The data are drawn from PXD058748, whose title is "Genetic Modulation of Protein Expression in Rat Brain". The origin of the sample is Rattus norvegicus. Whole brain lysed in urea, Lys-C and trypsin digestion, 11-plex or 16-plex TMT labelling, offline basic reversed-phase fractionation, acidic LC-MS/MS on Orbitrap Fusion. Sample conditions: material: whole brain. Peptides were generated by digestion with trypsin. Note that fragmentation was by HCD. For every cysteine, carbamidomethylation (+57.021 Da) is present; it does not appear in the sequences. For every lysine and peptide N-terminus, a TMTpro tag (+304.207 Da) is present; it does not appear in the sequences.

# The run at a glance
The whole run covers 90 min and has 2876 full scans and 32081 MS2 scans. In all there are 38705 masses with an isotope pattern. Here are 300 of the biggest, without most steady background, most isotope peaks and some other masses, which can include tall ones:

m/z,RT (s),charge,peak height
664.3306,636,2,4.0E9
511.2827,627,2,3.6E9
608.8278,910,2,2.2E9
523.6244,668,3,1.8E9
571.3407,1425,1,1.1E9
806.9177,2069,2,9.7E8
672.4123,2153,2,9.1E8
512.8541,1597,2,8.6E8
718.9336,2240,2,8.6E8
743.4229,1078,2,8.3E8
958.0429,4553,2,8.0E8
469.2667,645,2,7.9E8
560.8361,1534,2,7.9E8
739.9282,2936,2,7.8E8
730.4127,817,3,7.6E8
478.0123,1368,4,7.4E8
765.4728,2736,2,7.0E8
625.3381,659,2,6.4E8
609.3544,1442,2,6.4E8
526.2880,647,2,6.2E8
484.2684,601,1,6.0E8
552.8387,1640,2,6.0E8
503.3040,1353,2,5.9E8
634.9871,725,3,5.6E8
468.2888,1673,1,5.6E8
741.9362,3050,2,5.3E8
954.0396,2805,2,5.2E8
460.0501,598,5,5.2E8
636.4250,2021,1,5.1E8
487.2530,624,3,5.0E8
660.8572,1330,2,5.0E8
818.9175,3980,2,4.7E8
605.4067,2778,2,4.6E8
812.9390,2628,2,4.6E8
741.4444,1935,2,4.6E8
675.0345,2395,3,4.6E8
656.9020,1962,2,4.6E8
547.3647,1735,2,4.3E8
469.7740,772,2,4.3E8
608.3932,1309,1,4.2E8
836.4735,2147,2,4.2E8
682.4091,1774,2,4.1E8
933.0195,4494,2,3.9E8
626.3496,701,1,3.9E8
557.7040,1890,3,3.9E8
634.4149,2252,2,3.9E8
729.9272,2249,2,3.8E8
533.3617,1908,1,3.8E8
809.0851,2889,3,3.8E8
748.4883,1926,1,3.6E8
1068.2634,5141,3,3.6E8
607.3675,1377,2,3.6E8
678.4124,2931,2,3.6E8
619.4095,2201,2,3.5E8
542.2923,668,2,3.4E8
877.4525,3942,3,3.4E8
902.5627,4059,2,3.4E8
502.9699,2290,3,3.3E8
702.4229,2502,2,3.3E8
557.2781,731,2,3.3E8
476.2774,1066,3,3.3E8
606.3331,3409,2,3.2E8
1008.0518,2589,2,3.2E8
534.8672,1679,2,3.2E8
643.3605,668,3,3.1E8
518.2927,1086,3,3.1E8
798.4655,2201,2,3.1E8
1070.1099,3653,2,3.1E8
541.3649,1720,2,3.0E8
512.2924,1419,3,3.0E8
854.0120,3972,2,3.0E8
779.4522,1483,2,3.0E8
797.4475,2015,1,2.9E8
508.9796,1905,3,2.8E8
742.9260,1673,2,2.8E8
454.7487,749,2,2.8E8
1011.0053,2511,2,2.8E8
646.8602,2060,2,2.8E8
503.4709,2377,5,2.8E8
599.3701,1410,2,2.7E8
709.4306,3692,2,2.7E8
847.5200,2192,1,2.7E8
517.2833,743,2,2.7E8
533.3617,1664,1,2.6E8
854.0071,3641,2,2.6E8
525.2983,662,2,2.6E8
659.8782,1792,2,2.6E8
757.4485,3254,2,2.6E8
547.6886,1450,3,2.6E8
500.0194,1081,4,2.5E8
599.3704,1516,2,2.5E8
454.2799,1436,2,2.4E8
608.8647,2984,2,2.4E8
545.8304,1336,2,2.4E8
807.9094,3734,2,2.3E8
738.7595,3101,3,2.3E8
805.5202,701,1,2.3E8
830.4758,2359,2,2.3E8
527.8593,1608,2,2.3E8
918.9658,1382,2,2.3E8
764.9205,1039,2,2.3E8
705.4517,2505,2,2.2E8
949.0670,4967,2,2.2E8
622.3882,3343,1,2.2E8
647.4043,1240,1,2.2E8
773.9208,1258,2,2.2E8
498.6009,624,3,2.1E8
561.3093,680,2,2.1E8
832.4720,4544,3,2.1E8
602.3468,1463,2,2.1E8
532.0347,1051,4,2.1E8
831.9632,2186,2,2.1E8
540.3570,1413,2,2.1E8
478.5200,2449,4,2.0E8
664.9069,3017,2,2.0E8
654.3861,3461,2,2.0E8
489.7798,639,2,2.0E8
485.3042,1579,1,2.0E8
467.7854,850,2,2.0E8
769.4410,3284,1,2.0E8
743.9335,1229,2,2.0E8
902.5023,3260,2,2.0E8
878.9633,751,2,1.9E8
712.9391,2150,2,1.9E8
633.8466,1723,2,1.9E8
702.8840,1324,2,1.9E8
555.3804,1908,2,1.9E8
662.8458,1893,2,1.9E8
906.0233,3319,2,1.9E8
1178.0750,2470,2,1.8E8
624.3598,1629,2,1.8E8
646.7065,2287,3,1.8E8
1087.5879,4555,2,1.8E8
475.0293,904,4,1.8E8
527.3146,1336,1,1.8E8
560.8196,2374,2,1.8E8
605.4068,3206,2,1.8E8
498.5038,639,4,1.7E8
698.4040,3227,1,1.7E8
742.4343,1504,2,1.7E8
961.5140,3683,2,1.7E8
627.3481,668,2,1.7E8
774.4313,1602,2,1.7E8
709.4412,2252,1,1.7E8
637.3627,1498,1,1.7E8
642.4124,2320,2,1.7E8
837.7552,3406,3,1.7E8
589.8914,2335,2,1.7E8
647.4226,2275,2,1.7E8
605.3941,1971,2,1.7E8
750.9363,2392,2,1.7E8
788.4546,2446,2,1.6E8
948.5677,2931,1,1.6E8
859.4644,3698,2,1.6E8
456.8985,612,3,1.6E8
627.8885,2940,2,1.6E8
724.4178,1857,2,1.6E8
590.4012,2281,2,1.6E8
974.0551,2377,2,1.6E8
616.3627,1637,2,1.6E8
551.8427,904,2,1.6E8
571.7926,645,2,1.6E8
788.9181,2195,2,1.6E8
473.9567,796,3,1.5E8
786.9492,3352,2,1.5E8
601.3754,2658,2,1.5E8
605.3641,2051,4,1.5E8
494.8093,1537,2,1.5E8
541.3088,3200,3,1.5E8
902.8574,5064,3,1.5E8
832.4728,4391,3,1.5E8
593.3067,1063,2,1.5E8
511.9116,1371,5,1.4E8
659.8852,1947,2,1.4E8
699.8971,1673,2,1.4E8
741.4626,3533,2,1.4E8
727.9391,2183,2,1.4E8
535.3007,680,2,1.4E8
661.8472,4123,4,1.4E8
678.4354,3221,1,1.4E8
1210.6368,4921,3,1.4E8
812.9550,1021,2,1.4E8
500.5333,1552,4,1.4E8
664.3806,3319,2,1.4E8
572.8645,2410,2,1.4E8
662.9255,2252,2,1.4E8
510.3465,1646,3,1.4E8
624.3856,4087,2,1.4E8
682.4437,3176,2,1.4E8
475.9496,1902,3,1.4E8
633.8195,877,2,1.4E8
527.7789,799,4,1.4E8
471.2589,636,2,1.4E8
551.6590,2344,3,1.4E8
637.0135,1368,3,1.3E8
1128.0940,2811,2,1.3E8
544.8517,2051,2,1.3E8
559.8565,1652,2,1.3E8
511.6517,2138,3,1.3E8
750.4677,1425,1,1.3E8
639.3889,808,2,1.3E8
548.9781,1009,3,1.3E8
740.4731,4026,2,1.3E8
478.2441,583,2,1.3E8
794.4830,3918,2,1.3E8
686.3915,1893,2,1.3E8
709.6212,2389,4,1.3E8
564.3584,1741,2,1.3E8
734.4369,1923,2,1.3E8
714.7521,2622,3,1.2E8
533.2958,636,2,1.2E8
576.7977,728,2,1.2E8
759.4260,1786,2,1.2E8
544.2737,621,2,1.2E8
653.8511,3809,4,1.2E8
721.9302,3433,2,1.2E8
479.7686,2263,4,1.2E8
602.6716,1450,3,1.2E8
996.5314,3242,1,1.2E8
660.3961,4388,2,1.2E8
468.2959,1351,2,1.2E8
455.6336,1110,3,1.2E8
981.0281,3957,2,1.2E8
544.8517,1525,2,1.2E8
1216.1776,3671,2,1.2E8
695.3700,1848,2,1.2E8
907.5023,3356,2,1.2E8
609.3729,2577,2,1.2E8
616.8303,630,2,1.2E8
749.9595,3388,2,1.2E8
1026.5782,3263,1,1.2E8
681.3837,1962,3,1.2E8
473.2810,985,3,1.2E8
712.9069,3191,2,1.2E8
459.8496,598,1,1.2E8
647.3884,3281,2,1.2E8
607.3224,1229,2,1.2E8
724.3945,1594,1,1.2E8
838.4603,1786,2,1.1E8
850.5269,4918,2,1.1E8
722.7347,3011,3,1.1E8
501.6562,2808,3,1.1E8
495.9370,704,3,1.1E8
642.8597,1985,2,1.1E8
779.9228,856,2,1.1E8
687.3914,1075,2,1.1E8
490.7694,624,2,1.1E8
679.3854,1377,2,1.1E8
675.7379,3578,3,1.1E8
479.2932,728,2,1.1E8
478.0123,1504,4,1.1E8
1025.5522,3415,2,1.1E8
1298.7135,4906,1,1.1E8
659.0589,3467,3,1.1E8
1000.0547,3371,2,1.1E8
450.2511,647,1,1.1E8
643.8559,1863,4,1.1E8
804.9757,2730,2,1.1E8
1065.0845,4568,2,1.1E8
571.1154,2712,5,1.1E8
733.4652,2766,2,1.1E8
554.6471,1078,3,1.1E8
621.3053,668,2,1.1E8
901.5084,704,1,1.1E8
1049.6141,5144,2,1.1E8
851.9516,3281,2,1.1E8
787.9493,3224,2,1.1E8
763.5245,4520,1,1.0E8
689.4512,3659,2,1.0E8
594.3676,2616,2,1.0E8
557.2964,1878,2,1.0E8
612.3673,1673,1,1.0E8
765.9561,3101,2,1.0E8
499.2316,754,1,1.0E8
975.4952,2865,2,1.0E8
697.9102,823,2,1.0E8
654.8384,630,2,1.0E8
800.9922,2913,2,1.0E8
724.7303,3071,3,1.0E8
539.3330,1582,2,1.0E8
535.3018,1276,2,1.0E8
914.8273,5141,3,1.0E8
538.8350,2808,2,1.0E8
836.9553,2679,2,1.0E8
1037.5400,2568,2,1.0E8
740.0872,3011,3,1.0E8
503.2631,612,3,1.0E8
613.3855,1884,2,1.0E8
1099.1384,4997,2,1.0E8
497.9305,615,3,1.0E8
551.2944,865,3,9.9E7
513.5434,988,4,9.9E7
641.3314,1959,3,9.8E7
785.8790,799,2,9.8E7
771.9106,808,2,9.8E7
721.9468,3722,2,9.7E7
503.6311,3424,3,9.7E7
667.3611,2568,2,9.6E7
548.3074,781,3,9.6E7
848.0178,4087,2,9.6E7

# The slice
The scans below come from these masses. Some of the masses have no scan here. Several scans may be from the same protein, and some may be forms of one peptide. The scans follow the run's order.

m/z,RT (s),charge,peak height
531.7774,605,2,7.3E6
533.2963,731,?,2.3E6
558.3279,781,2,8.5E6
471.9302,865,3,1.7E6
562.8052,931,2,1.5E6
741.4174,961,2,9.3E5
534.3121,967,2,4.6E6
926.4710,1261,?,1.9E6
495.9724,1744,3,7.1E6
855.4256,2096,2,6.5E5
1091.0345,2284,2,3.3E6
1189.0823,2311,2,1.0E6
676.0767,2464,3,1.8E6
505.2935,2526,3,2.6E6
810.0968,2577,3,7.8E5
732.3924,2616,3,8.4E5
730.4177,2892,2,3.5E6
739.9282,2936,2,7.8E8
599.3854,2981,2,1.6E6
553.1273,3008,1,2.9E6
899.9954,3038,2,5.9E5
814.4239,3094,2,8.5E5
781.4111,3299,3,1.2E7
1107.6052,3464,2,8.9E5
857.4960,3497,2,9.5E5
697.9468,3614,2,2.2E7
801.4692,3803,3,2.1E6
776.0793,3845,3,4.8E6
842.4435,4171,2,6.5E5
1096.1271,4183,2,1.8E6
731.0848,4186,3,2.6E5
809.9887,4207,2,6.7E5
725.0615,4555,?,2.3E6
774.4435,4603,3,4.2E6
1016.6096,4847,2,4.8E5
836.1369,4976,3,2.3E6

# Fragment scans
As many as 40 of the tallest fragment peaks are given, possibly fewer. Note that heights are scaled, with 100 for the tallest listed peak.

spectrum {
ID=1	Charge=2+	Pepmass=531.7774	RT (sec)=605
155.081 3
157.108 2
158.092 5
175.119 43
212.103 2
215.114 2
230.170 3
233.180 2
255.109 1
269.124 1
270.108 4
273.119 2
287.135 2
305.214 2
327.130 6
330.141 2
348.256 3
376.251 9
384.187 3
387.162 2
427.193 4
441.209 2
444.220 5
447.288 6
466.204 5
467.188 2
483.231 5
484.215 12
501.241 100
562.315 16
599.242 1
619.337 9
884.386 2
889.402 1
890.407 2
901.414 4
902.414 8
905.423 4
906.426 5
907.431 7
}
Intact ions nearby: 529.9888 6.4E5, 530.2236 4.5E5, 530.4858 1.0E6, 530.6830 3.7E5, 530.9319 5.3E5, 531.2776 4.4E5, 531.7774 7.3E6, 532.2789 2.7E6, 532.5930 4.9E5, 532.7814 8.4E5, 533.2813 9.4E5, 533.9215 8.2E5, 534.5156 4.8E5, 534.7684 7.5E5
Leading candidate: AADGPGDR
Match confidence: near certain, 99%
Lower-ranked matches: none
Source protein: Gephyrin (Gphn, Q03555)
Assigned peaks:
  175.119 y1
  444.220 y4
  501.241 y5
  376.251 b1
  447.288 b2
  562.315 b3
  619.337 b4
  157.108 y1-H2O
  158.092 y1-NH3
  273.119 y2-NH3
  330.141 y3-NH3
  427.193 y4-NH3
  483.231 y5-H2O
  484.215 y5-NH3
  599.242 y6-NH3
  348.256 a1
  155.081 internal GP
  212.103 internal GPG
  270.108 internal DGP
  327.130 internal DGPG
  305.214 intact tag

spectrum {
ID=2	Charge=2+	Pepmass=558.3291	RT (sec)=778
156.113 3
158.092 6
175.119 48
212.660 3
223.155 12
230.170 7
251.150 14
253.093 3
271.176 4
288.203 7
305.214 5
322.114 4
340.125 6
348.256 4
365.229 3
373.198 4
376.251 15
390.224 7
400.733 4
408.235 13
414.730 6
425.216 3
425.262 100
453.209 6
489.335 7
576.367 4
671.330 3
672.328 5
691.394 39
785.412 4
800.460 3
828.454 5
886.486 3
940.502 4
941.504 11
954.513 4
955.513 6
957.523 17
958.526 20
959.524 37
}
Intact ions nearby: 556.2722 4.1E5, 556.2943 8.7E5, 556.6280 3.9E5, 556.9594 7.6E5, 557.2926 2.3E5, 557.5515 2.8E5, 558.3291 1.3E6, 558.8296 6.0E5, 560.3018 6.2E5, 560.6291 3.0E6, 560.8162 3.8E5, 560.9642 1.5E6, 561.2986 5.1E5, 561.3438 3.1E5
Leading candidate: AISDHIR
Match confidence: near certain, 99%
Lower-ranked matches: none
Source protein: Malate dehydrogenase, cytoplasmic (Mdh1, O88989)
Assigned peaks:
  175.119 y1
  288.203 y2
  425.262 y3
  376.251 b1
  489.335 b2
  576.367 b3
  691.394 b4
  828.454 b5
  414.730 b5++
  158.092 y1-NH3
  271.176 y2-NH3
  408.235 y3-NH3
  348.256 a1
  800.460 a5
  223.155 internal HI-CO
  251.150 internal HI
  253.093 internal DH
  322.114 internal SDH-H2O
  340.125 internal SDH
  453.209 internal ISDH
  305.214 intact tag

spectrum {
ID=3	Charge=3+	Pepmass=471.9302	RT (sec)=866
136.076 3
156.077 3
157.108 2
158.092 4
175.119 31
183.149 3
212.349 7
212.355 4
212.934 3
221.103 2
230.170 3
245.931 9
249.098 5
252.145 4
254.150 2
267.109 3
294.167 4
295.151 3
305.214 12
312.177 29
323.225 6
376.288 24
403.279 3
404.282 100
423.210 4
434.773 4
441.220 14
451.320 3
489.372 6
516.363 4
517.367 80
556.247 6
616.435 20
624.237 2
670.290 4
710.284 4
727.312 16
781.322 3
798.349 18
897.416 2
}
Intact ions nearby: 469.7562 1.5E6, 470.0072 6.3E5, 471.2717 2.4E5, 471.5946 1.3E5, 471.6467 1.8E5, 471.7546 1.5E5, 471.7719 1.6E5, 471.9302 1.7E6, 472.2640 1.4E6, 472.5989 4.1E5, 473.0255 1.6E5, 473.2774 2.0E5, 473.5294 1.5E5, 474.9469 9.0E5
Leading candidate: VIVAGNDEHR
Match confidence: near certain, 99%
Lower-ranked matches: none
Source protein: Polyprenol dehydrogenase (Dhrsx, A0A8J8YGQ6)
Assigned peaks:
  175.119 y1
  312.177 y2
  441.220 y3
  556.247 y4
  670.290 y5
  727.312 y6
  798.349 y7
  897.416 y8
  404.282 b1
  517.367 b2
  616.435 b3
  157.108 y1-H2O
  158.092 y1-NH3
  294.167 y2-H2O
  295.151 y2-NH3
  423.210 y3-H2O
  710.284 y6-NH3
  781.322 y7-NH3
  376.288 a1
  489.372 a2
  249.098 internal EH-H2O
  267.109 internal EH
  305.214 intact tag

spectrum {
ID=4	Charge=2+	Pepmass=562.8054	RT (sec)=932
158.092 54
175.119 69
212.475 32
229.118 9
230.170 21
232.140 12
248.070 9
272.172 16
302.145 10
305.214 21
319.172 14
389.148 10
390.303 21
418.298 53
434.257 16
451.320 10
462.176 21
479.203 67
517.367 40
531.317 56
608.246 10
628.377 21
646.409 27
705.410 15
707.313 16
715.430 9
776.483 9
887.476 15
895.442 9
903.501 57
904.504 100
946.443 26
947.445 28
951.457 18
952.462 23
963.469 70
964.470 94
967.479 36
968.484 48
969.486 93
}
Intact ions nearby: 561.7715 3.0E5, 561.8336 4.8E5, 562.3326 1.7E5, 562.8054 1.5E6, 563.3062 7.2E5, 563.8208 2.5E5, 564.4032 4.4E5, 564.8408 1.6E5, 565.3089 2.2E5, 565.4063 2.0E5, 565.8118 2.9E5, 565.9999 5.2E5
Leading candidate: LVECSGR
Match confidence: near certain, 99%
Lower-ranked matches: none
Source protein: Integrin beta (Itgb2, A0A9K3Y824)
Assigned peaks:
  175.119 y1
  232.140 y2
  319.172 y3
  479.203 y4
  608.246 y5
  707.313 y6
  418.298 b1
  517.367 b2
  646.409 b3
  158.092 y1-NH3
  302.145 y3-NH3
  462.176 y4-NH3
  390.303 a1
  389.148 internal VEC
  305.214 intact tag

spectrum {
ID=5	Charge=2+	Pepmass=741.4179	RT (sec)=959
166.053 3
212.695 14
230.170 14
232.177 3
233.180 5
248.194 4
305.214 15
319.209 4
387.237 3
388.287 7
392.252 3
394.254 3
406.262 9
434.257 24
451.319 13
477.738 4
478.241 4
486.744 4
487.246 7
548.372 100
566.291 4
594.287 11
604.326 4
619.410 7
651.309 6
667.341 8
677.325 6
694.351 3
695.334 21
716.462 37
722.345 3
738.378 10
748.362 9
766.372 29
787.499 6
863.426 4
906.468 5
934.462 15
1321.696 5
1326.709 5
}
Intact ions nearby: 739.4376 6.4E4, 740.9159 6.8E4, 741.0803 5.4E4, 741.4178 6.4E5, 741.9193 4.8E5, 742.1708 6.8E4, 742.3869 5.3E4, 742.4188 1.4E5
Leading candidate: ECTAPAPK
Match confidence: near certain, 99%
Lower-ranked matches: none
Source protein: Netrin receptor UNC5C (Unc5c, Q761X5)
Assigned peaks:
  451.319 y1
  548.372 y2
  619.410 y3
  716.462 y4
  787.499 y5
  394.254 y5++
  434.257 b1
  594.287 b2
  695.334 b3
  766.372 b4
  863.426 b5
  934.462 b6
  677.325 b3-H2O
  748.362 b4-H2O
  406.262 a1
  566.291 a2
  667.341 a3
  738.378 a4
  906.468 a6
  305.214 intact tag

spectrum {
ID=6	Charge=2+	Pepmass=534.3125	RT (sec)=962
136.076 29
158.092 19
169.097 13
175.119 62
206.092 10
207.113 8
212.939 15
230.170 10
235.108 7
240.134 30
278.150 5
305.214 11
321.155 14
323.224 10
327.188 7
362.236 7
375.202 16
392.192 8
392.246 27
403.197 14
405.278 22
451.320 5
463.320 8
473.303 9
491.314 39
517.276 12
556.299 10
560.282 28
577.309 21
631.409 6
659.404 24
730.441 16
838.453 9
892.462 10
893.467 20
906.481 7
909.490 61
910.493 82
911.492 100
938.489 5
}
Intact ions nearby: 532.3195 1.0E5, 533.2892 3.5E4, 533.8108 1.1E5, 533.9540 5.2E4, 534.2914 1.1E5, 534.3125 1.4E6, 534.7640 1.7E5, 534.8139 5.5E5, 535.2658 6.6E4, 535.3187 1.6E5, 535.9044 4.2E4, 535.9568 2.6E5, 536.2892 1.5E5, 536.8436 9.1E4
Leading candidate: SVPAAYR
Match confidence: near certain, 99%
Lower-ranked matches: none
Source protein: Cation-dependent mannose-6-phosphate receptor (M6pr, Q6AY20)
Assigned peaks:
  175.119 y1
  577.309 y5
  392.246 b1
  491.314 b2
  659.404 b4
  730.441 b5
  158.092 y1-NH3
  321.155 y2-NH3
  392.192 y3-NH3
  560.282 y5-NH3
  473.303 b2-H2O
  463.320 a2
  631.409 a4
  240.134 internal PAA
  403.197 internal PAAY
  136.076 Imm-Y
  305.214 intact tag

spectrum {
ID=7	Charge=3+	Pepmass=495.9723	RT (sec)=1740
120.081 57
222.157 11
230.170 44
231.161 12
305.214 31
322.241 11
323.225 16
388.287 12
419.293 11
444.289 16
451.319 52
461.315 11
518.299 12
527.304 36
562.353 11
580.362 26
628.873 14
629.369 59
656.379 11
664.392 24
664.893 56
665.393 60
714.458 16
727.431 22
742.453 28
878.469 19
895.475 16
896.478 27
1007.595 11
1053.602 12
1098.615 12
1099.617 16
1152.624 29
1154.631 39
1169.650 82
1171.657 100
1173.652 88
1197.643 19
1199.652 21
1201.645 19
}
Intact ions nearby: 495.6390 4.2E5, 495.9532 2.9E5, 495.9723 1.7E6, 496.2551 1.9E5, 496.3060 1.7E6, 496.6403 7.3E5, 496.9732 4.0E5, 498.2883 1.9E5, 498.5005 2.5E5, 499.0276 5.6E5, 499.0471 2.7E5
Leading candidate: RQGLFEK
Match confidence: near certain, 98%
Lower-ranked matches: none
Source protein: Echinoderm microtubule-associated protein-like 2 (Eml2, Q6P6T4)
Assigned peaks:
  451.319 y1
  580.362 y2
  727.431 y3
  461.315 b1
  231.161 b1++
  518.299 b6++
  562.353 y2-H2O
  629.369 b3-NH3
  742.453 b4-NH3
  120.081 Imm-F
  305.214 intact tag

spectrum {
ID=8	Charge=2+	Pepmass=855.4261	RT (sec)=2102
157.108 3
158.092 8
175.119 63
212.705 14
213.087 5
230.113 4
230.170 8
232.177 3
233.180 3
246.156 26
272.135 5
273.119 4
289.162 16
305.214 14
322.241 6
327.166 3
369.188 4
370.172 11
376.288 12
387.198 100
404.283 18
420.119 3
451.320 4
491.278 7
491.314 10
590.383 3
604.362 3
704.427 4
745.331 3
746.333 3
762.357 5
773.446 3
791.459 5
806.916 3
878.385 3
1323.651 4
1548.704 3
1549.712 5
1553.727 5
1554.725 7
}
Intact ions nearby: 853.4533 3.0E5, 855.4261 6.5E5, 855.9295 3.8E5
Leading candidate: VSVNSLCSGDPDR
Match confidence: near certain, 99%
Lower-ranked matches: none
Source protein: Copine 4 (Cpne4, A0ABK0LVU1)
Assigned peaks:
  175.119 y1
  387.198 y3
  404.283 b1
  491.314 b2
  590.383 b3
  704.427 b4
  791.459 b5
  1323.651 b10
  157.108 y1-H2O
  158.092 y1-NH3
  272.135 y2-H2O
  273.119 y2-NH3
  369.188 y3-H2O
  370.172 y3-NH3
  773.446 b5-H2O
  376.288 a1
  213.087 internal DP
  420.119 internal CSGD
  305.214 intact tag

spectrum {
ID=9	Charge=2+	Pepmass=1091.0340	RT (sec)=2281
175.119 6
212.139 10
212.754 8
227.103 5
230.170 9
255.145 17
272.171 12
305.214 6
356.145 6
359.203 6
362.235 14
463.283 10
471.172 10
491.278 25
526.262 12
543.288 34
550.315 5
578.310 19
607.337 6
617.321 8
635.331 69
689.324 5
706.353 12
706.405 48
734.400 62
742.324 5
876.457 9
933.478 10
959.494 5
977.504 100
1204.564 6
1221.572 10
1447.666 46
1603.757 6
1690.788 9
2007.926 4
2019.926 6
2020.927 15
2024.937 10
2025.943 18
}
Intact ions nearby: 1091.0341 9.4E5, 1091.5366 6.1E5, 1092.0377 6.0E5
Leading candidate: GESGVPEEDTGLYPSSPR
Match confidence: near certain, 99%
Lower-ranked matches: none
Source protein: LysM and putative peptidoglycan-binding domain-containing protein 1 (Lysmd1, Q5HZA4)
Assigned peaks:
  175.119 y1
  272.171 y2
  359.203 y3
  543.288 y5
  706.353 y6
  876.457 y8
  977.504 y9
  1221.572 y11
  1447.666 y13
  1603.757 y15
  1690.788 y16
  362.235 b1
  491.278 b2
  578.310 b3
  635.331 b4
  734.400 b5
  1204.564 b9
  255.145 y2-NH3
  526.262 y5-NH3
  689.324 y6-NH3
  959.494 y9-H2O
  617.321 b4-H2O
  463.283 a2
  550.315 a3
  607.337 a4
  706.405 a5
  227.103 internal PE
  356.145 internal PEE
  471.172 internal PEED
  305.214 intact tag

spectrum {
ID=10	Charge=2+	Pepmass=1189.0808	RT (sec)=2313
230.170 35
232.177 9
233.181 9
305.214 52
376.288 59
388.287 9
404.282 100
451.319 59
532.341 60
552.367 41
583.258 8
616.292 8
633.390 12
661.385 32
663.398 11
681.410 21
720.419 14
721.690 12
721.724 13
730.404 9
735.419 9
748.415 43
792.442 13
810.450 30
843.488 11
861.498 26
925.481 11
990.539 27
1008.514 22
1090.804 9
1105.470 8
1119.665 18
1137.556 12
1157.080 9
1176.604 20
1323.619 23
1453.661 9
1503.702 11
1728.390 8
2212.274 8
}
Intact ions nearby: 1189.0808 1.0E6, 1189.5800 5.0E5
Leading candidate: VQESLEGEEM[Oxidation]DEETK
Match confidence: near certain, 99%
Lower-ranked matches: none
Source protein: Zinc finger FYVE domain-containing protein 1 (Zfyve1, D4A3T4)
Assigned peaks:
  451.319 y1
  552.367 y2
  681.410 y3
  810.450 y4
  925.481 y5
  404.282 b1
  532.341 b2
  661.385 b3
  748.415 b4
  861.498 b5
  990.539 b6
  1176.604 b8
  663.398 y3-H2O
  792.442 y4-H2O
  1008.514 y6-CH4SO
  1137.556 y7-CH4SO
  1323.619 y9-CH4SO
  730.404 b4-H2O
  843.488 b5-H2O
  1503.702 b11-CH4SO
  376.288 a1
  633.390 a3
  720.419 a4
  1157.080 precursor-CH4SO++
  305.214 intact tag

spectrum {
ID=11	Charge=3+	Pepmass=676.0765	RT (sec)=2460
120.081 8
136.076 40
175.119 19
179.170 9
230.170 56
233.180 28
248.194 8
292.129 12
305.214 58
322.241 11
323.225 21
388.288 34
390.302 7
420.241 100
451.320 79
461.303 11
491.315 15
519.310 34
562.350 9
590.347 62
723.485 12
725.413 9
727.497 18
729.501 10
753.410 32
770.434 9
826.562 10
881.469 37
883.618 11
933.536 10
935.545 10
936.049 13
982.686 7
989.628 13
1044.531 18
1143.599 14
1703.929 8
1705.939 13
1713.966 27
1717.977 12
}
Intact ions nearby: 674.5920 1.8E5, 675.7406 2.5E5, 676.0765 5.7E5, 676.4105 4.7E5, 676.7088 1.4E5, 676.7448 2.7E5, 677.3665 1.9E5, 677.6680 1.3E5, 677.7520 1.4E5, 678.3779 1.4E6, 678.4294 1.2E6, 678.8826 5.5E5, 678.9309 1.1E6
Leading candidate: DVAYQYVKK
Match confidence: near certain, 99%
Lower-ranked matches: none
Source protein: Single-stranded DNA-binding protein, mitochondrial (Ssbp1, P28042)
Assigned peaks:
  451.320 y1
  883.618 y2
  982.686 y3
  420.241 b1
  519.310 b2
  590.347 b3
  753.410 b4
  881.469 b5
  1044.531 b6
  1143.599 b7
  491.315 a2
  562.350 a3
  725.413 a4
  292.129 internal YQ
  136.076 Imm-Y
  305.214 intact tag

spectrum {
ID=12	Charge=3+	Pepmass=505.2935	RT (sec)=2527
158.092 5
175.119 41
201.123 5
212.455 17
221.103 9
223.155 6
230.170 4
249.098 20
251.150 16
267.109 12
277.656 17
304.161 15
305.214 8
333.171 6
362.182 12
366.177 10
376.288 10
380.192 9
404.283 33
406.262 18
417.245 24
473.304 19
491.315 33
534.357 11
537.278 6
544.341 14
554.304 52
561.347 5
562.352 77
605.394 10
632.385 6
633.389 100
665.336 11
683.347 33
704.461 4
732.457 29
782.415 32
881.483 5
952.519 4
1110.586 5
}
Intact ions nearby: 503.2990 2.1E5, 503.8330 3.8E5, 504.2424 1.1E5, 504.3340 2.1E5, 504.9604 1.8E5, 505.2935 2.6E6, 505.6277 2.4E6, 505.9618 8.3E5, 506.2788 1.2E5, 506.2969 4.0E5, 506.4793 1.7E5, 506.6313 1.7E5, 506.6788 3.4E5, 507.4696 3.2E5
Leading candidate: VSAAVVEHLER
Match confidence: near certain, 99%
Lower-ranked matches: none
Source protein: Glutamyl-tRNA(Gln) amidotransferase subunit C, mitochondrial (Gatc, D3ZY68)
Assigned peaks:
  175.119 y1
  304.161 y2
  417.245 y3
  554.304 y4
  277.656 y4++
  683.347 y5
  782.415 y6
  881.483 y7
  952.519 y8
  1110.586 y10
  404.283 b1
  491.315 b2
  562.352 b3
  633.389 b4
  732.457 b5
  158.092 y1-NH3
  537.278 y4-NH3
  665.336 y5-H2O
  333.171 y5-H2O++
  473.304 b2-H2O
  544.341 b3-H2O
  376.288 a1
  534.357 a3
  605.394 a4
  704.461 a5
  223.155 internal HL-CO
  249.098 internal EH-H2O
  251.150 internal HL
  267.109 internal EH
  362.182 internal EHL-H2O
  366.177 internal VEH
  380.192 internal EHL
  305.214 intact tag

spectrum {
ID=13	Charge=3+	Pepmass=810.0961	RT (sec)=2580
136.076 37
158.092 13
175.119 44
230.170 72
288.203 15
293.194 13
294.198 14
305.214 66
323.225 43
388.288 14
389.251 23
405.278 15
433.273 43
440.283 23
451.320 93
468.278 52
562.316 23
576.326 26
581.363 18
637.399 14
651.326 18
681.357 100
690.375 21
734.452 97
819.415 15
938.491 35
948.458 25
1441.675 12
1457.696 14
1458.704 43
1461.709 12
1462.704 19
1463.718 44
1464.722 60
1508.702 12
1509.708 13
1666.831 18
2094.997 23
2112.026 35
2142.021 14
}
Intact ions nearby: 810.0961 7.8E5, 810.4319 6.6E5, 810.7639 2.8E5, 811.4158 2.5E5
Leading candidate: QEQEEYQREGIPWK
Match confidence: near certain, 99%
Lower-ranked matches: none
Source protein: Unconventional myosin-Id (Myo1d, Q63357)
Assigned peaks:
  451.320 y1
  637.399 y2
  734.452 y3
  433.273 b1
  562.316 b2
  690.375 b3
  819.415 b4
  948.458 b5
  405.278 a1
  136.076 Imm-Y
  305.214 intact tag

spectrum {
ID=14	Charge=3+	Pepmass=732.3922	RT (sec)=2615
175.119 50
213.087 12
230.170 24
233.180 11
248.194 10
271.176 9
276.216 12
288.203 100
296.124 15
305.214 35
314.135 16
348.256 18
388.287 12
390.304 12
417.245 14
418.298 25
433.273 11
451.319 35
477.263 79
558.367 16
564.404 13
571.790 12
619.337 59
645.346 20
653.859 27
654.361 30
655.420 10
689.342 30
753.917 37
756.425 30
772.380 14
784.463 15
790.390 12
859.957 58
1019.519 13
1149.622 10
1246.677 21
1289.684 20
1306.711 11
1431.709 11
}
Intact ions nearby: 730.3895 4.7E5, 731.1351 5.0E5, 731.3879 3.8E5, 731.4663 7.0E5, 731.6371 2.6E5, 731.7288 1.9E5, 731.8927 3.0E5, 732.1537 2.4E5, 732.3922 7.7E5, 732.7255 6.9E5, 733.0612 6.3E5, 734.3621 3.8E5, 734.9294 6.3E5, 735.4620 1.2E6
Leading candidate: GDPDTVPPAERPLEELR
Match confidence: near certain, 99%
Lower-ranked matches: none
Source protein: Reticulon-2 (Rtn2, Q6WN19)
Assigned peaks:
  175.119 y1
  288.203 y2
  417.245 y3
  756.425 y6
  1306.711 y11
  653.859 y11++
  753.917 y13++
  859.957 y15++
  477.263 b2
  689.342 b4
  790.390 b5
  271.176 y2-NH3
  1289.684 y11-NH3
  645.346 y11-NH3++
  772.380 b5-H2O
  213.087 internal DP
  296.124 internal PDT-H2O
  314.135 internal PDT
  305.214 intact tag
  654.361 y11++ 13C

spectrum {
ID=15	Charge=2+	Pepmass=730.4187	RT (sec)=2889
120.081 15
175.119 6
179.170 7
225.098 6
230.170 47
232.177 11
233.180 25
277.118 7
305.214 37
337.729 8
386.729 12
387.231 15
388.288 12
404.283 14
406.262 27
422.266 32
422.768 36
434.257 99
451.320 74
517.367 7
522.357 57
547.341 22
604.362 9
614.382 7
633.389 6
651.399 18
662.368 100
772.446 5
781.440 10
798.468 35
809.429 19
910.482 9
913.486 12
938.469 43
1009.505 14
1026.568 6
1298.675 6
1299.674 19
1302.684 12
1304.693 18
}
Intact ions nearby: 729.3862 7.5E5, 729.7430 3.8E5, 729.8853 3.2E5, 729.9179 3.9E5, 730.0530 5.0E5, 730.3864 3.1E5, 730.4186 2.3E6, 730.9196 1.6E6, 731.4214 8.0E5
Leading candidate: ELDFEAK
Match confidence: near certain, 99%
Lower-ranked matches: none
Source protein: Cadherin-7 (Cdh7, Q5DWV2)
Assigned peaks:
  451.320 y1
  522.357 y2
  651.399 y3
  798.468 y4
  913.486 y5
  434.257 b1
  547.341 b2
  662.368 b3
  809.429 b4
  633.389 y3-H2O
  781.440 y4-NH3
  406.262 a1
  277.118 internal FE
  120.081 Imm-F
  305.214 intact tag

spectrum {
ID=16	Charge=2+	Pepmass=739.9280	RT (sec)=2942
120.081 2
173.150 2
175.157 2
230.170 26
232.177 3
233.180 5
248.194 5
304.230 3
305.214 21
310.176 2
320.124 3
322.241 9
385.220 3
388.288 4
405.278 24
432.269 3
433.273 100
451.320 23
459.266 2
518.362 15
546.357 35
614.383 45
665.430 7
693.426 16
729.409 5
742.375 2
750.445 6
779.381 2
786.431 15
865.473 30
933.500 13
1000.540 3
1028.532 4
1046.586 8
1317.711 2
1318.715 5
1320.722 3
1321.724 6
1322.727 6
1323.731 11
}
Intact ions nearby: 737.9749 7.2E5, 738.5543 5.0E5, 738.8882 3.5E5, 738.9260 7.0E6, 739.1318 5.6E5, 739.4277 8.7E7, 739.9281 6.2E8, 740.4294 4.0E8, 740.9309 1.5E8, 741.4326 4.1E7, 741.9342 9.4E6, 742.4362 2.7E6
Leading candidate: QIFGDYK
Match confidence: near certain, 99%
Lower-ranked matches: none
Source protein: Myelin proteolipid protein (Plp1, P60203)
Assigned peaks:
  451.320 y1
  614.383 y2
  729.409 y3
  786.431 y4
  933.500 y5
  1046.586 y6
  433.273 b1
  546.357 b2
  693.426 b3
  750.445 b4
  865.473 b5
  1028.532 b6
  405.278 a1
  518.362 a2
  665.430 a3
  1000.540 a6
  320.124 internal FGD
  120.081 Imm-F
  305.214 intact tag

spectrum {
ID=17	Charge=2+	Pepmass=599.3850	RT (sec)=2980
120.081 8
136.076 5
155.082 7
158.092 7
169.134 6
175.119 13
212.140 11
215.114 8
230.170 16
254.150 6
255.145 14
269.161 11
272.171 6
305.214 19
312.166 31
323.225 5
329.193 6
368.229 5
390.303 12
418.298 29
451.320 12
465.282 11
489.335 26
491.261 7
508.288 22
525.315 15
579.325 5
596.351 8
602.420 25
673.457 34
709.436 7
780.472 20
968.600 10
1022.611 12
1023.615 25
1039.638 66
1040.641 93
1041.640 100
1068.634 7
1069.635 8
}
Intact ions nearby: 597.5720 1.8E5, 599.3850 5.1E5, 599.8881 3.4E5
Leading candidate: LALAPVGPR
Match confidence: near certain, 99%
Lower-ranked matches: none
Source protein: Phosphatidylinositol 4,5-bisphosphate 5-phosphatase A (Inpp5j, Q9JMC1)
Assigned peaks:
  175.119 y1
  272.171 y2
  329.193 y3
  525.315 y5
  596.351 y6
  709.436 y7
  780.472 y8
  418.298 b1
  489.335 b2
  602.420 b3
  673.457 b4
  158.092 y1-NH3
  255.145 y2-NH3
  312.166 y3-NH3
  508.288 y5-NH3
  579.325 y6-NH3
  390.303 a1
  254.150 internal PVG
  305.214 intact tag

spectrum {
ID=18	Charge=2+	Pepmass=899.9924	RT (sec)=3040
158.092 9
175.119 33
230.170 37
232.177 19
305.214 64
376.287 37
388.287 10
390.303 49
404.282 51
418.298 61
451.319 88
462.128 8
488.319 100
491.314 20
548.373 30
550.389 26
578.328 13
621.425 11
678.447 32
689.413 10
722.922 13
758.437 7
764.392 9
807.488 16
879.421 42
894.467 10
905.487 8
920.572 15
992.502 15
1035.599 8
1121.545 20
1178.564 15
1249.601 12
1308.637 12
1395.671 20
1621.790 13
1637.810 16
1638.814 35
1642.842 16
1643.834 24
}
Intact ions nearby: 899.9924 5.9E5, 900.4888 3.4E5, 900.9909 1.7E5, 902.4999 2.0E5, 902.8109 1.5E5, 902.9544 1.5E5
Leading candidate: ICGEDLEGAVK
Match confidence: near certain, 99%
Lower-ranked matches: none
Source protein: Endosome-lysosome associated apoptosis and autophagy regulator 1 (Elapor1, F1MAB2)
Assigned peaks:
  451.319 y1
  550.389 y2
  621.425 y3
  678.447 y4
  807.488 y5
  920.572 y6
  1035.599 y7
  418.298 b1
  578.328 b2
  764.392 b4
  879.421 b5
  992.502 b6
  1121.545 b7
  1178.564 b8
  1249.601 b9
  390.303 a1
  462.128 internal CGED
  305.214 intact tag

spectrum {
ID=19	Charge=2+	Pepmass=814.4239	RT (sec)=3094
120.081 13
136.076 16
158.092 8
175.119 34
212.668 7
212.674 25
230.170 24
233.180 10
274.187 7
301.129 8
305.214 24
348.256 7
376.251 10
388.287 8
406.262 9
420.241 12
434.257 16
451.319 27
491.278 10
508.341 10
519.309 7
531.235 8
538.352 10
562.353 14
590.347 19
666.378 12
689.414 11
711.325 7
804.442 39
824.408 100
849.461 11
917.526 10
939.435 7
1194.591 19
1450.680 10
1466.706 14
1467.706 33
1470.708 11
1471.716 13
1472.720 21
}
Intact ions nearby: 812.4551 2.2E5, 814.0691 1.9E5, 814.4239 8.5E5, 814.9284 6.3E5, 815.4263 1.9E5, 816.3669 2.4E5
Leading candidate: EGVVDIYNCVR
Match confidence: near certain, 99%
Lower-ranked matches: none
Source protein: protein-tyrosine-phosphatase (Ptprm, A0A0G2K8V0)
Assigned peaks:
  175.119 y1
  274.187 y2
  711.325 y5
  824.408 y6
  939.435 y7
  1194.591 y10
  434.257 b1
  491.278 b2
  590.347 b3
  689.414 b4
  804.442 b5
  917.526 b6
  158.092 y1-NH3
  531.235 y4-NH3
  406.262 a1
  562.353 a3
  136.076 Imm-Y
  305.214 intact tag

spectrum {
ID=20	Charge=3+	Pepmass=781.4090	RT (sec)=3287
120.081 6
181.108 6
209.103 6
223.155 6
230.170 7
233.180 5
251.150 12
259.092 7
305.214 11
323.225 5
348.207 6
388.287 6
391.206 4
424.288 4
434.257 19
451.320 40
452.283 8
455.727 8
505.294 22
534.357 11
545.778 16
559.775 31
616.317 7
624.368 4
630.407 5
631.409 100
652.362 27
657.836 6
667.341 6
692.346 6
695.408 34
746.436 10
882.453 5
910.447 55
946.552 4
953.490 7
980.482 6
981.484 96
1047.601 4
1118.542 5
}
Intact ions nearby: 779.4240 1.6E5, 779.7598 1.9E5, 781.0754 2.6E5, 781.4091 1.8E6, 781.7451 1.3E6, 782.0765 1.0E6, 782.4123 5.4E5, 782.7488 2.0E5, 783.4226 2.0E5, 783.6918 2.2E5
Leading candidate: EAFEEAHLTSLDPM[Oxidation]K
Match confidence: near certain, 99%
Lower-ranked matches: none
Source protein: Pyridoxine-5'-phosphate oxidase (Pnpo, O88794)
Assigned peaks:
  451.320 y1
  695.408 y3
  348.207 y3++
  434.257 b1
  505.294 b2
  652.362 b3
  910.447 b5
  981.484 b6
  1118.542 b7
  559.775 b7++
  616.317 b8++
  534.357 y2-CH4SO
  631.409 y3-CH4SO
  746.436 y4-CH4SO
  946.552 y6-CH4SO
  1047.601 y7-CH4SO
  657.836 b9-H2O++
  624.368 a3
  882.453 a5
  953.490 a6
  181.108 internal AH-CO
  209.103 internal AH
  223.155 internal HL-CO
  251.150 internal HL
  259.092 internal EE
  120.081 Imm-F
  305.214 intact tag

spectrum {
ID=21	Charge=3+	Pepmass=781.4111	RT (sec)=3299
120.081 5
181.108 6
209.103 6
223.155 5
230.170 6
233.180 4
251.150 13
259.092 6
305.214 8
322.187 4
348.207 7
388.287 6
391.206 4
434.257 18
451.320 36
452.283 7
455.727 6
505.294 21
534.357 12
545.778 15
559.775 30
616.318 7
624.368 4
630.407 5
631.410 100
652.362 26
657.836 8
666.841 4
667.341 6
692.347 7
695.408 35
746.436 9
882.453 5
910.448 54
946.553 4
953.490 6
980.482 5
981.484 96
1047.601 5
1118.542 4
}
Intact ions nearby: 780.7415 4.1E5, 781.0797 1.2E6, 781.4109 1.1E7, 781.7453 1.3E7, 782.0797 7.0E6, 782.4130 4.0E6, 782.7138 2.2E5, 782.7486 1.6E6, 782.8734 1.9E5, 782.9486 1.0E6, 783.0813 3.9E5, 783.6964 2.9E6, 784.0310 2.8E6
The same precursor as scan 20 and at about the same time. The peaks in common include that scan's b5, b6, b7, b7++, b8++, y1, y3 and y3++.
Leading candidate: EAFEEAHLTSLDPM[Oxidation]K
Match confidence: near certain, 99%
Lower-ranked matches: none
Source protein: Pyridoxine-5'-phosphate oxidase (Pnpo, O88794)
Assigned peaks:
  451.320 y1
  695.408 y3
  348.207 y3++
  434.257 b1
  505.294 b2
  652.362 b3
  910.448 b5
  981.484 b6
  1118.542 b7
  559.775 b7++
  616.318 b8++
  666.841 b9++
  534.357 y2-CH4SO
  631.410 y3-CH4SO
  746.436 y4-CH4SO
  946.553 y6-CH4SO
  1047.601 y7-CH4SO
  657.836 b9-H2O++
  624.368 a3
  882.453 a5
  953.490 a6
  181.108 internal AH-CO
  209.103 internal AH
  223.155 internal HL-CO
  251.150 internal HL
  259.092 internal EE
  322.187 internal AHL
  120.081 Imm-F
  305.214 intact tag
  667.341 b9++ 13C

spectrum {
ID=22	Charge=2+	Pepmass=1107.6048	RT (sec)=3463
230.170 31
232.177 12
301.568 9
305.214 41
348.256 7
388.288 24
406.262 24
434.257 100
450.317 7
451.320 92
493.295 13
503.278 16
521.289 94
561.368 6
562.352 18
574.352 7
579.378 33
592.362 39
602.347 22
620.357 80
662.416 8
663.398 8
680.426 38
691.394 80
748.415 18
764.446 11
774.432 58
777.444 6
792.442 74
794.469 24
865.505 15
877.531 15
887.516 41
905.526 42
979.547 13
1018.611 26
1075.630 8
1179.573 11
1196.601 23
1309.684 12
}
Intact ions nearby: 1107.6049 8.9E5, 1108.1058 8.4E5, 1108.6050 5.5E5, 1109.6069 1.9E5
Leading candidate: ESVATLLGCNANTQK
Match confidence: near certain, 99%
Lower-ranked matches: none
Source protein: Double zinc ribbon and ankyrin repeat-containing protein 1 (Dzank1, D4A039)
Assigned peaks:
  451.320 y1
  579.378 y2
  680.426 y3
  794.469 y4
  865.505 y5
  979.547 y6
  1196.601 y8
  1309.684 y9
  434.257 b1
  521.289 b2
  620.357 b3
  691.394 b4
  792.442 b5
  905.526 b6
  1018.611 b7
  1075.630 b8
  561.368 y2-H2O
  562.352 y2-NH3
  662.416 y3-H2O
  663.398 y3-NH3
  777.444 y4-NH3
  1179.573 y8-NH3
  503.278 b2-H2O
  602.347 b3-H2O
  774.432 b5-H2O
  887.516 b6-H2O
  406.262 a1
  493.295 a2
  592.362 a3
  764.446 a5
  877.531 a6
  305.214 intact tag

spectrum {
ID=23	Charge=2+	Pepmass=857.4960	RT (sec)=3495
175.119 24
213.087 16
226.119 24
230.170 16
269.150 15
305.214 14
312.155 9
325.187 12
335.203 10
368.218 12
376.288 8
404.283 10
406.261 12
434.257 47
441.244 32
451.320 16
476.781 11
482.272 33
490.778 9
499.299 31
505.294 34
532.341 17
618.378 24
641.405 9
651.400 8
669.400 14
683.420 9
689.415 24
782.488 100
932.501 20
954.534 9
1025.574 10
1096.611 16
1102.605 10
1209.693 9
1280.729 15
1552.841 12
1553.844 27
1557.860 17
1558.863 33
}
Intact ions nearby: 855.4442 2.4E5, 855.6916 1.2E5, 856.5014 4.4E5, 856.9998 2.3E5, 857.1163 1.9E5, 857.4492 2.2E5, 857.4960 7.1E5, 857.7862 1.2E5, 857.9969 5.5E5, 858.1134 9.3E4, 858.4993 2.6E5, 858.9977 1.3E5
Leading candidate: EALAAGDVALPQVR
Match confidence: near certain, 99%
Lower-ranked matches: none
Source protein: Carbohydrate deacetylase (Ydjc, G3V683)
Assigned peaks:
  175.119 y1
  499.299 y4
  683.420 y6
  782.488 y7
  954.534 y9
  1025.574 y10
  1096.611 y11
  1209.693 y12
  1280.729 y13
  434.257 b1
  505.294 b2
  618.378 b3
  689.415 b4
  932.501 b7
  1102.605 b9
  482.272 y4-NH3
  406.261 a1
  226.119 internal PQ
  325.187 internal PQV
  305.214 intact tag

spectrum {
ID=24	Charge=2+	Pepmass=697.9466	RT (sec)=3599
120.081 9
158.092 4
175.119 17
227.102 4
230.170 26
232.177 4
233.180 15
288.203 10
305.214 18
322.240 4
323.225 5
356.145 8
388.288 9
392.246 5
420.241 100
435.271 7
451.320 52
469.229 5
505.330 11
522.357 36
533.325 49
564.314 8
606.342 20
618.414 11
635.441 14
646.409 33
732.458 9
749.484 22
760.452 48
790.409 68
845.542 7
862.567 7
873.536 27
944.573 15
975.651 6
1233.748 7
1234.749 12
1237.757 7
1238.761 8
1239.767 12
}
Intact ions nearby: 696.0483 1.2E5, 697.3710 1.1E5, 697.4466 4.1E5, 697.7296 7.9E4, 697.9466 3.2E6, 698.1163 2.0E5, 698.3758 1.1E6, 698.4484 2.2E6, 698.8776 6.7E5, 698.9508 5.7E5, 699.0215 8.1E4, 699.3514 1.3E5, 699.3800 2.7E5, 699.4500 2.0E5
Leading candidate: DLINLAK
Match confidence: very likely, 90%
Lower-ranked matches: none
Source protein: rRNA 2'-O-methyltransferase fibrillarin (Fbl, P22509)
Assigned peaks:
  451.320 y1
  522.357 y2
  635.441 y3
  749.484 y4
  862.567 y5
  975.651 y6
  420.241 b1
  533.325 b2
  646.409 b3
  760.452 b4
  873.536 b5
  944.573 b6
  732.458 y4-NH3
  845.542 y5-NH3
  392.246 a1
  505.330 a2
  618.414 a3
  305.214 intact tag

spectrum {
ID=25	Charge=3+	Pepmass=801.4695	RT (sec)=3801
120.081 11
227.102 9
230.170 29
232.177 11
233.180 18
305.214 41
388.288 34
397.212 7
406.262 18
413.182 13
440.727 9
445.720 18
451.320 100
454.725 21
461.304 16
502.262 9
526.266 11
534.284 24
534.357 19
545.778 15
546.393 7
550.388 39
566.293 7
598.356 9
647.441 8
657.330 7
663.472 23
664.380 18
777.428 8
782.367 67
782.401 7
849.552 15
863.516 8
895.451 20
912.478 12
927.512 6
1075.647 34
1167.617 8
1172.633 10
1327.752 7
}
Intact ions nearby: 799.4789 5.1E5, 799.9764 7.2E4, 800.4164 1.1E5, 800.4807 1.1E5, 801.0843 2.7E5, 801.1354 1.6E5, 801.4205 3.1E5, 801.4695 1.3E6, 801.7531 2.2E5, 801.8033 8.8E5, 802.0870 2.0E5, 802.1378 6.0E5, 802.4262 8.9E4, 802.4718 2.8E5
Leading candidate: TCTDIKPEWLVK
Match confidence: near certain, 99%
Lower-ranked matches: none
Source protein: RNA helicase (Dhx15, D3ZD97)
Assigned peaks:
  451.320 y1
  550.388 y2
  663.472 y3
  849.552 y4
  1075.647 y6
  406.262 b1
  566.293 b2
  782.367 b4
  895.451 b5
  1327.752 b6
  664.380 b6++
  777.428 b8++
  227.102 internal PE
  413.182 internal PEW
  526.266 internal PEWL
  546.393 internal IK
  305.214 intact tag

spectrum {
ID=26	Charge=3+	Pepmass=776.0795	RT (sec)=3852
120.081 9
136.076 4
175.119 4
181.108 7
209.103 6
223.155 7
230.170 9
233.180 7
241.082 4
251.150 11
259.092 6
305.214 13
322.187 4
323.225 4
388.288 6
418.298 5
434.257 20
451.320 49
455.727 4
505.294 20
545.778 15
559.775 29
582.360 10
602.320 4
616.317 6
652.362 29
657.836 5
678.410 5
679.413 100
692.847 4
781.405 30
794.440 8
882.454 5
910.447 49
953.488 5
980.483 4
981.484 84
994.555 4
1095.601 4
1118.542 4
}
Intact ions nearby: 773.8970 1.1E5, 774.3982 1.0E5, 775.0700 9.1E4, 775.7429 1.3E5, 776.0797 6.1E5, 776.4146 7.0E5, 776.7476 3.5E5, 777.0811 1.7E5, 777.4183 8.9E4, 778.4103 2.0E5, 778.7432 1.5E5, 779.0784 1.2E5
Against scan 20, this peptide measures about 15.99 Da lighter. Shared peaks include that scan's b2, b3, b5, b6, b7, b7++, b8++ and y1. Moved by the same mass: that scan's y3 to 679.413.
Leading candidate: EAFEEAHLTSLDPMK
Match confidence: near certain, 99%
Lower-ranked matches: none
Source protein: Pyridoxine-5'-phosphate oxidase (Pnpo, O88794)
Assigned peaks:
  451.320 y1
  582.360 y2
  679.413 y3
  794.440 y4
  994.555 y6
  1095.601 y7
  434.257 b1
  505.294 b2
  652.362 b3
  781.405 b4
  910.447 b5
  981.484 b6
  1118.542 b7
  559.775 b7++
  616.317 b8++
  657.836 b9-H2O++
  882.454 a5
  953.488 a6
  181.108 internal AH-CO
  209.103 internal AH
  223.155 internal HL-CO
  241.082 internal EE-H2O
  251.150 internal HL
  259.092 internal EE
  322.187 internal AHL
  120.081 Imm-F
  305.214 intact tag

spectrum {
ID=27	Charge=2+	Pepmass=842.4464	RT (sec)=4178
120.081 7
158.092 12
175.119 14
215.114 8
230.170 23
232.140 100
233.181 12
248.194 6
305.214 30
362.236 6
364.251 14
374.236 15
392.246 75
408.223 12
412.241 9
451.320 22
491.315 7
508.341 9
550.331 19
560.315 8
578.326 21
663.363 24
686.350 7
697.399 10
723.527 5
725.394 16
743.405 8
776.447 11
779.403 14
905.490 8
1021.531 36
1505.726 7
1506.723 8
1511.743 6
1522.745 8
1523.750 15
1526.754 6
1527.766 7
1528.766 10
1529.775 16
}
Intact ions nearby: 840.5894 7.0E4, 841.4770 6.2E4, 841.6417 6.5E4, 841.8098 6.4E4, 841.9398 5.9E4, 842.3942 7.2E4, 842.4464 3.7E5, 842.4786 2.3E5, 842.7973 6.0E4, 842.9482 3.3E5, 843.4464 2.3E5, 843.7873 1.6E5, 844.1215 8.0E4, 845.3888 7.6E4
Leading candidate: SVGDLETLAFDGR
Match confidence: near certain, 99%
Lower-ranked matches: none
Source protein: Agrin (Agrn, A0ABK0LCI1)
Assigned peaks:
  175.119 y1
  232.140 y2
  779.403 y7
  1021.531 y9
  392.246 b1
  491.315 b2
  663.363 b4
  776.447 b5
  905.490 b6
  158.092 y1-NH3
  215.114 y2-NH3
  364.251 a1
  120.081 Imm-F
  305.214 intact tag

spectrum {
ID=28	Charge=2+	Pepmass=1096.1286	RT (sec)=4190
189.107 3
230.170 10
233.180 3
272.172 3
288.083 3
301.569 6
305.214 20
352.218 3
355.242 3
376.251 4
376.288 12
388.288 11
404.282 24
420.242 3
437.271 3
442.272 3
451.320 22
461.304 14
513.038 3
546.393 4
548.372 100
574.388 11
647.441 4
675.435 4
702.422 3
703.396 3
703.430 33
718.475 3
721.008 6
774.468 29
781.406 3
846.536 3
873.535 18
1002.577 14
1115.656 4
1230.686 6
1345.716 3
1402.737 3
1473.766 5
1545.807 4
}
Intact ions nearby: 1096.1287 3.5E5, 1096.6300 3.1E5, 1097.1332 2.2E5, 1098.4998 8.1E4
Leading candidate: VGLEAVELDDGAAVPK
Match confidence: near certain, 99%
Lower-ranked matches: none
Source protein: Synaptic vesicle 2-related protein (Svop, Q9Z2I7)
Assigned peaks:
  451.320 y1
  548.372 y2
  647.441 y3
  718.475 y4
  846.536 y6
  404.282 b1
  461.304 b2
  574.388 b3
  703.430 b4
  774.468 b5
  873.535 b6
  1002.577 b7
  1115.656 b8
  1230.686 b9
  1345.716 b10
  1402.737 b11
  1473.766 b12
  376.288 a1
  546.393 a3
  675.435 a4
  288.083 internal DDG
  305.214 intact tag

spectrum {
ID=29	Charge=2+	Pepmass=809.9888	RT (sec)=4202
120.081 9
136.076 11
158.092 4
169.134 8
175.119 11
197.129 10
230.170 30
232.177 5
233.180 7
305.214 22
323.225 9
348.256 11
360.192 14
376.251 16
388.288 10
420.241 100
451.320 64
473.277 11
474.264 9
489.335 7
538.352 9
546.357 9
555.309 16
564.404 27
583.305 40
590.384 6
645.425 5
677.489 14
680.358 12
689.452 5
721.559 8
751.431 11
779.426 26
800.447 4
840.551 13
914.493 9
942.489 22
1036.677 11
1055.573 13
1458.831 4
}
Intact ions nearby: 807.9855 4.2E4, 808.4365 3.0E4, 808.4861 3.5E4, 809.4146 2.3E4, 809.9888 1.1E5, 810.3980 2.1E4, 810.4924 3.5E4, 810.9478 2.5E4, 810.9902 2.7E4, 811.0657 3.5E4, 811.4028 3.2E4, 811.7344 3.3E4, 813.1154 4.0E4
Leading candidate: DYPVYLLK
Match confidence: near certain, 99%
Lower-ranked matches: none
Source protein: Conserved oligomeric Golgi complex subunit 3 (Cog3, A0ABK0LEZ8)
Assigned peaks:
  451.320 y1
  564.404 y2
  677.489 y3
  840.551 y4
  1036.677 y6
  420.241 b1
  583.305 b2
  680.358 b3
  779.426 b4
  942.489 b5
  1055.573 b6
  555.309 a2
  751.431 a4
  914.493 a5
  169.134 internal PV-CO
  197.129 internal PV
  360.192 internal YPV
  473.277 internal PVYL
  136.076 Imm-Y
  305.214 intact tag

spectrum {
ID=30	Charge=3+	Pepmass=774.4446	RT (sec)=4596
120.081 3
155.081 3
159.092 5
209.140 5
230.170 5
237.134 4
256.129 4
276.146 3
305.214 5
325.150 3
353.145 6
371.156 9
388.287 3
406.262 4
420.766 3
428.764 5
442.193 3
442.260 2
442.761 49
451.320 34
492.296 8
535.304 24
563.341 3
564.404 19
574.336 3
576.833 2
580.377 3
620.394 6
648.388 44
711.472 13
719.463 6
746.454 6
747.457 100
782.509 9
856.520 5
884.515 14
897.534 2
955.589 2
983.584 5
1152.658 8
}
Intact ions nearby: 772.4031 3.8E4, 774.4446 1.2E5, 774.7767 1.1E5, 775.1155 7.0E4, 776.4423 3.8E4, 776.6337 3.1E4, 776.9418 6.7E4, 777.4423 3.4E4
Leading candidate: TEIVHVWPGTDAFLK
Match confidence: near certain, 99%
Lower-ranked matches: none
Source protein: Zinc finger FYVE domain-containing protein 1 (Zfyve1, D4A3T4)
Assigned peaks:
  451.320 y1
  564.404 y2
  711.472 y3
  782.509 y4
  897.534 y5
  1152.658 y8
  576.833 y8++
  406.262 b1
  535.304 b2
  648.388 b3
  747.457 b4
  884.515 b5
  442.761 b5++
  983.584 b6
  492.296 b6++
  620.394 a3
  719.463 a4
  856.520 a5
  955.589 a6
  155.081 internal PG
  209.140 internal VH-CO
  237.134 internal VH
  256.129 internal PGT
  371.156 internal PGTD
  442.193 internal PGTDA
  120.081 Imm-F
  159.092 Imm-W
  305.214 intact tag

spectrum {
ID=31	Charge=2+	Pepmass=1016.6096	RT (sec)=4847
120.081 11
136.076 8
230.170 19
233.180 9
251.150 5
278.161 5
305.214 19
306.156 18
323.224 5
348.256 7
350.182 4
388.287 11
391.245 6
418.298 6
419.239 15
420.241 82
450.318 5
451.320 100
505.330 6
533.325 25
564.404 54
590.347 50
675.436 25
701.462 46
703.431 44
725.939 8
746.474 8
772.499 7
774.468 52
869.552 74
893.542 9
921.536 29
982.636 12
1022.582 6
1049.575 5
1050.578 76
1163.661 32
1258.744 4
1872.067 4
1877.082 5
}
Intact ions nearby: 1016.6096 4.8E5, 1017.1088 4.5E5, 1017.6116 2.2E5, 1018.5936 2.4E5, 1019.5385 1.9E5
Leading candidate: DLGLAFEIPAHIK
Match confidence: near certain, 99%
Lower-ranked matches: none
Source protein: ATP-dependent RNA helicase DDX1 (Ddx1, Q641Y8)
Assigned peaks:
  451.320 y1
  564.404 y2
  701.462 y3
  772.499 y4
  869.552 y5
  982.636 y6
  1258.744 y8
  420.241 b1
  533.325 b2
  590.347 b3
  703.431 b4
  774.468 b5
  921.536 b6
  1050.578 b7
  1163.661 b8
  505.330 a2
  675.436 a4
  746.474 a5
  893.542 a6
  1022.582 a7
  251.150 internal HI
  306.156 internal PAH
  419.239 internal IPAH
  120.081 Imm-F
  305.214 intact tag

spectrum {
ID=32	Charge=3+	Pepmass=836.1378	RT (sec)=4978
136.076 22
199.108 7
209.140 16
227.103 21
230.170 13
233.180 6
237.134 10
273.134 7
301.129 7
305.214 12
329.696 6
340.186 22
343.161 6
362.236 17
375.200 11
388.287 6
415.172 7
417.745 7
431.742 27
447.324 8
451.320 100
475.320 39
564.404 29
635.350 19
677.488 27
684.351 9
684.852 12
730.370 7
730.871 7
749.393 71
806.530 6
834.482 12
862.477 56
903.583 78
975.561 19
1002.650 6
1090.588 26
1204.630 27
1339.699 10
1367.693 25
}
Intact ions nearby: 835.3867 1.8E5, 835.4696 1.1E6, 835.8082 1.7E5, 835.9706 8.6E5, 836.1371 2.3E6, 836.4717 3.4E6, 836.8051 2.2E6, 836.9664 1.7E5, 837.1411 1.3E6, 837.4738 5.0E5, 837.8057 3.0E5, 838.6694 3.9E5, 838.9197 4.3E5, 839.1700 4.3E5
Leading candidate: GICNLLDNYHVPELIK
Match confidence: near certain, 99%
Lower-ranked matches: none
Source protein: Leucine-rich PPR motif-containing protein, mitochondrial (Lrpprc, Q5SGE0)
Assigned peaks:
  451.320 y1
  564.404 y2
  677.488 y3
  806.530 y4
  903.583 y5
  1002.650 y6
  362.236 b1
  475.320 b2
  635.350 b3
  749.393 b4
  862.477 b5
  975.561 b6
  1090.588 b7
  1204.630 b8
  1367.693 b9
  447.324 a2
  834.482 a5
  1339.699 a9
  199.108 internal PE-CO
  209.140 internal HV-CO
  227.103 internal PE
  237.134 internal HV
  273.134 internal YH-CO
  301.129 internal YH
  340.186 internal PEL
  343.161 internal LDN
  415.172 internal NYH
  136.076 Imm-Y
  305.214 intact tag

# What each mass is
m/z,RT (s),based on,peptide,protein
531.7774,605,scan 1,AADGPGDR,Gphn
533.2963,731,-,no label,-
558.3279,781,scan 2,AISDHIR,Mdh1
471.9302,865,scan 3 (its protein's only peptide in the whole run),VIVAGNDEHR,Dhrsx (rests on one peptide)
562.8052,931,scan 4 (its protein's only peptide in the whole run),LVECSGR,Itgb2 (rests on one peptide)
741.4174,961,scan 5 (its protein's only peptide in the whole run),ECTAPAPK,Unc5c (rests on one peptide)
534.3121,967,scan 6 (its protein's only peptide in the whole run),SVPAAYR,M6pr (rests on one peptide)
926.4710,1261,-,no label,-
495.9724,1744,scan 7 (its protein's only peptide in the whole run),RQGLFEK,Eml2 (rests on one peptide)
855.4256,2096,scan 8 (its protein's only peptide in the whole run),VSVNSLCSGDPDR,Cpne4 (rests on one peptide)
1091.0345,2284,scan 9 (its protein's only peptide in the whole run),GESGVPEEDTGLYPSSPR,Lysmd1 (rests on one peptide)
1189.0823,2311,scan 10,VQESLEGEEM[Oxidation]DEETK,Zfyve1
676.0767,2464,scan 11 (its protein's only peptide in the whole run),DVAYQYVKK,Ssbp1 (rests on one peptide)
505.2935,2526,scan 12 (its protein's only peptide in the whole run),VSAAVVEHLER,Gatc (rests on one peptide)
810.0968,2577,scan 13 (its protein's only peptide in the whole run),QEQEEYQREGIPWK,Myo1d (rests on one peptide)
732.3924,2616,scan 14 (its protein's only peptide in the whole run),GDPDTVPPAERPLEELR,Rtn2 (rests on one peptide)
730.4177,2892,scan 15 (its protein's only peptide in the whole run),ELDFEAK,Cdh7 (rests on one peptide)
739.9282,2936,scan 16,QIFGDYK,Plp1
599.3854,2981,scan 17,LALAPVGPR,Inpp5j
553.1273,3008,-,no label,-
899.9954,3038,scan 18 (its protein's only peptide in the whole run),ICGEDLEGAVK,Elapor1 (rests on one peptide)
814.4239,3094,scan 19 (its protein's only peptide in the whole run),EGVVDIYNCVR,Ptprm (rests on one peptide)
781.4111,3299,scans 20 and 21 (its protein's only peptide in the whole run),EAFEEAHLTSLDPM[Oxidation]K,Pnpo (rests on one peptide)
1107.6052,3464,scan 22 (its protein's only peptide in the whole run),ESVATLLGCNANTQK,Dzank1 (rests on one peptide)
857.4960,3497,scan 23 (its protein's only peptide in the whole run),EALAAGDVALPQVR,Ydjc (rests on one peptide)
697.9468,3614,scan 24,DLINLAK,Fbl
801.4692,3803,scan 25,TCTDIKPEWLVK,Dhx15
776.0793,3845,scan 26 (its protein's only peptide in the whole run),EAFEEAHLTSLDPMK,Pnpo (rests on one peptide)
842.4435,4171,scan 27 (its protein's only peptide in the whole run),SVGDLETLAFDGR,Agrn (rests on one peptide)
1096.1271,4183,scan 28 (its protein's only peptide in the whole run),VGLEAVELDDGAAVPK,Svop (rests on one peptide)
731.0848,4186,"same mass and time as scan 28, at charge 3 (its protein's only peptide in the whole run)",VGLEAVELDDGAAVPK,Svop (rests on one peptide)
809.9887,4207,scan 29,DYPVYLLK,Cog3
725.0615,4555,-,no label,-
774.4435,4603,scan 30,TEIVHVWPGTDAFLK,Zfyve1
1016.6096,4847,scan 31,DLGLAFEIPAHIK,Ddx1
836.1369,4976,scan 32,GICNLLDNYHVPELIK,Lrpprc

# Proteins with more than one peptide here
- Scans 10 and 30: 2 peptides of Zinc finger FYVE domain-containing protein 1 (Zfyve1, D4A3T4). These scans cover residues 126-140 and 537-551 of its 777 residues.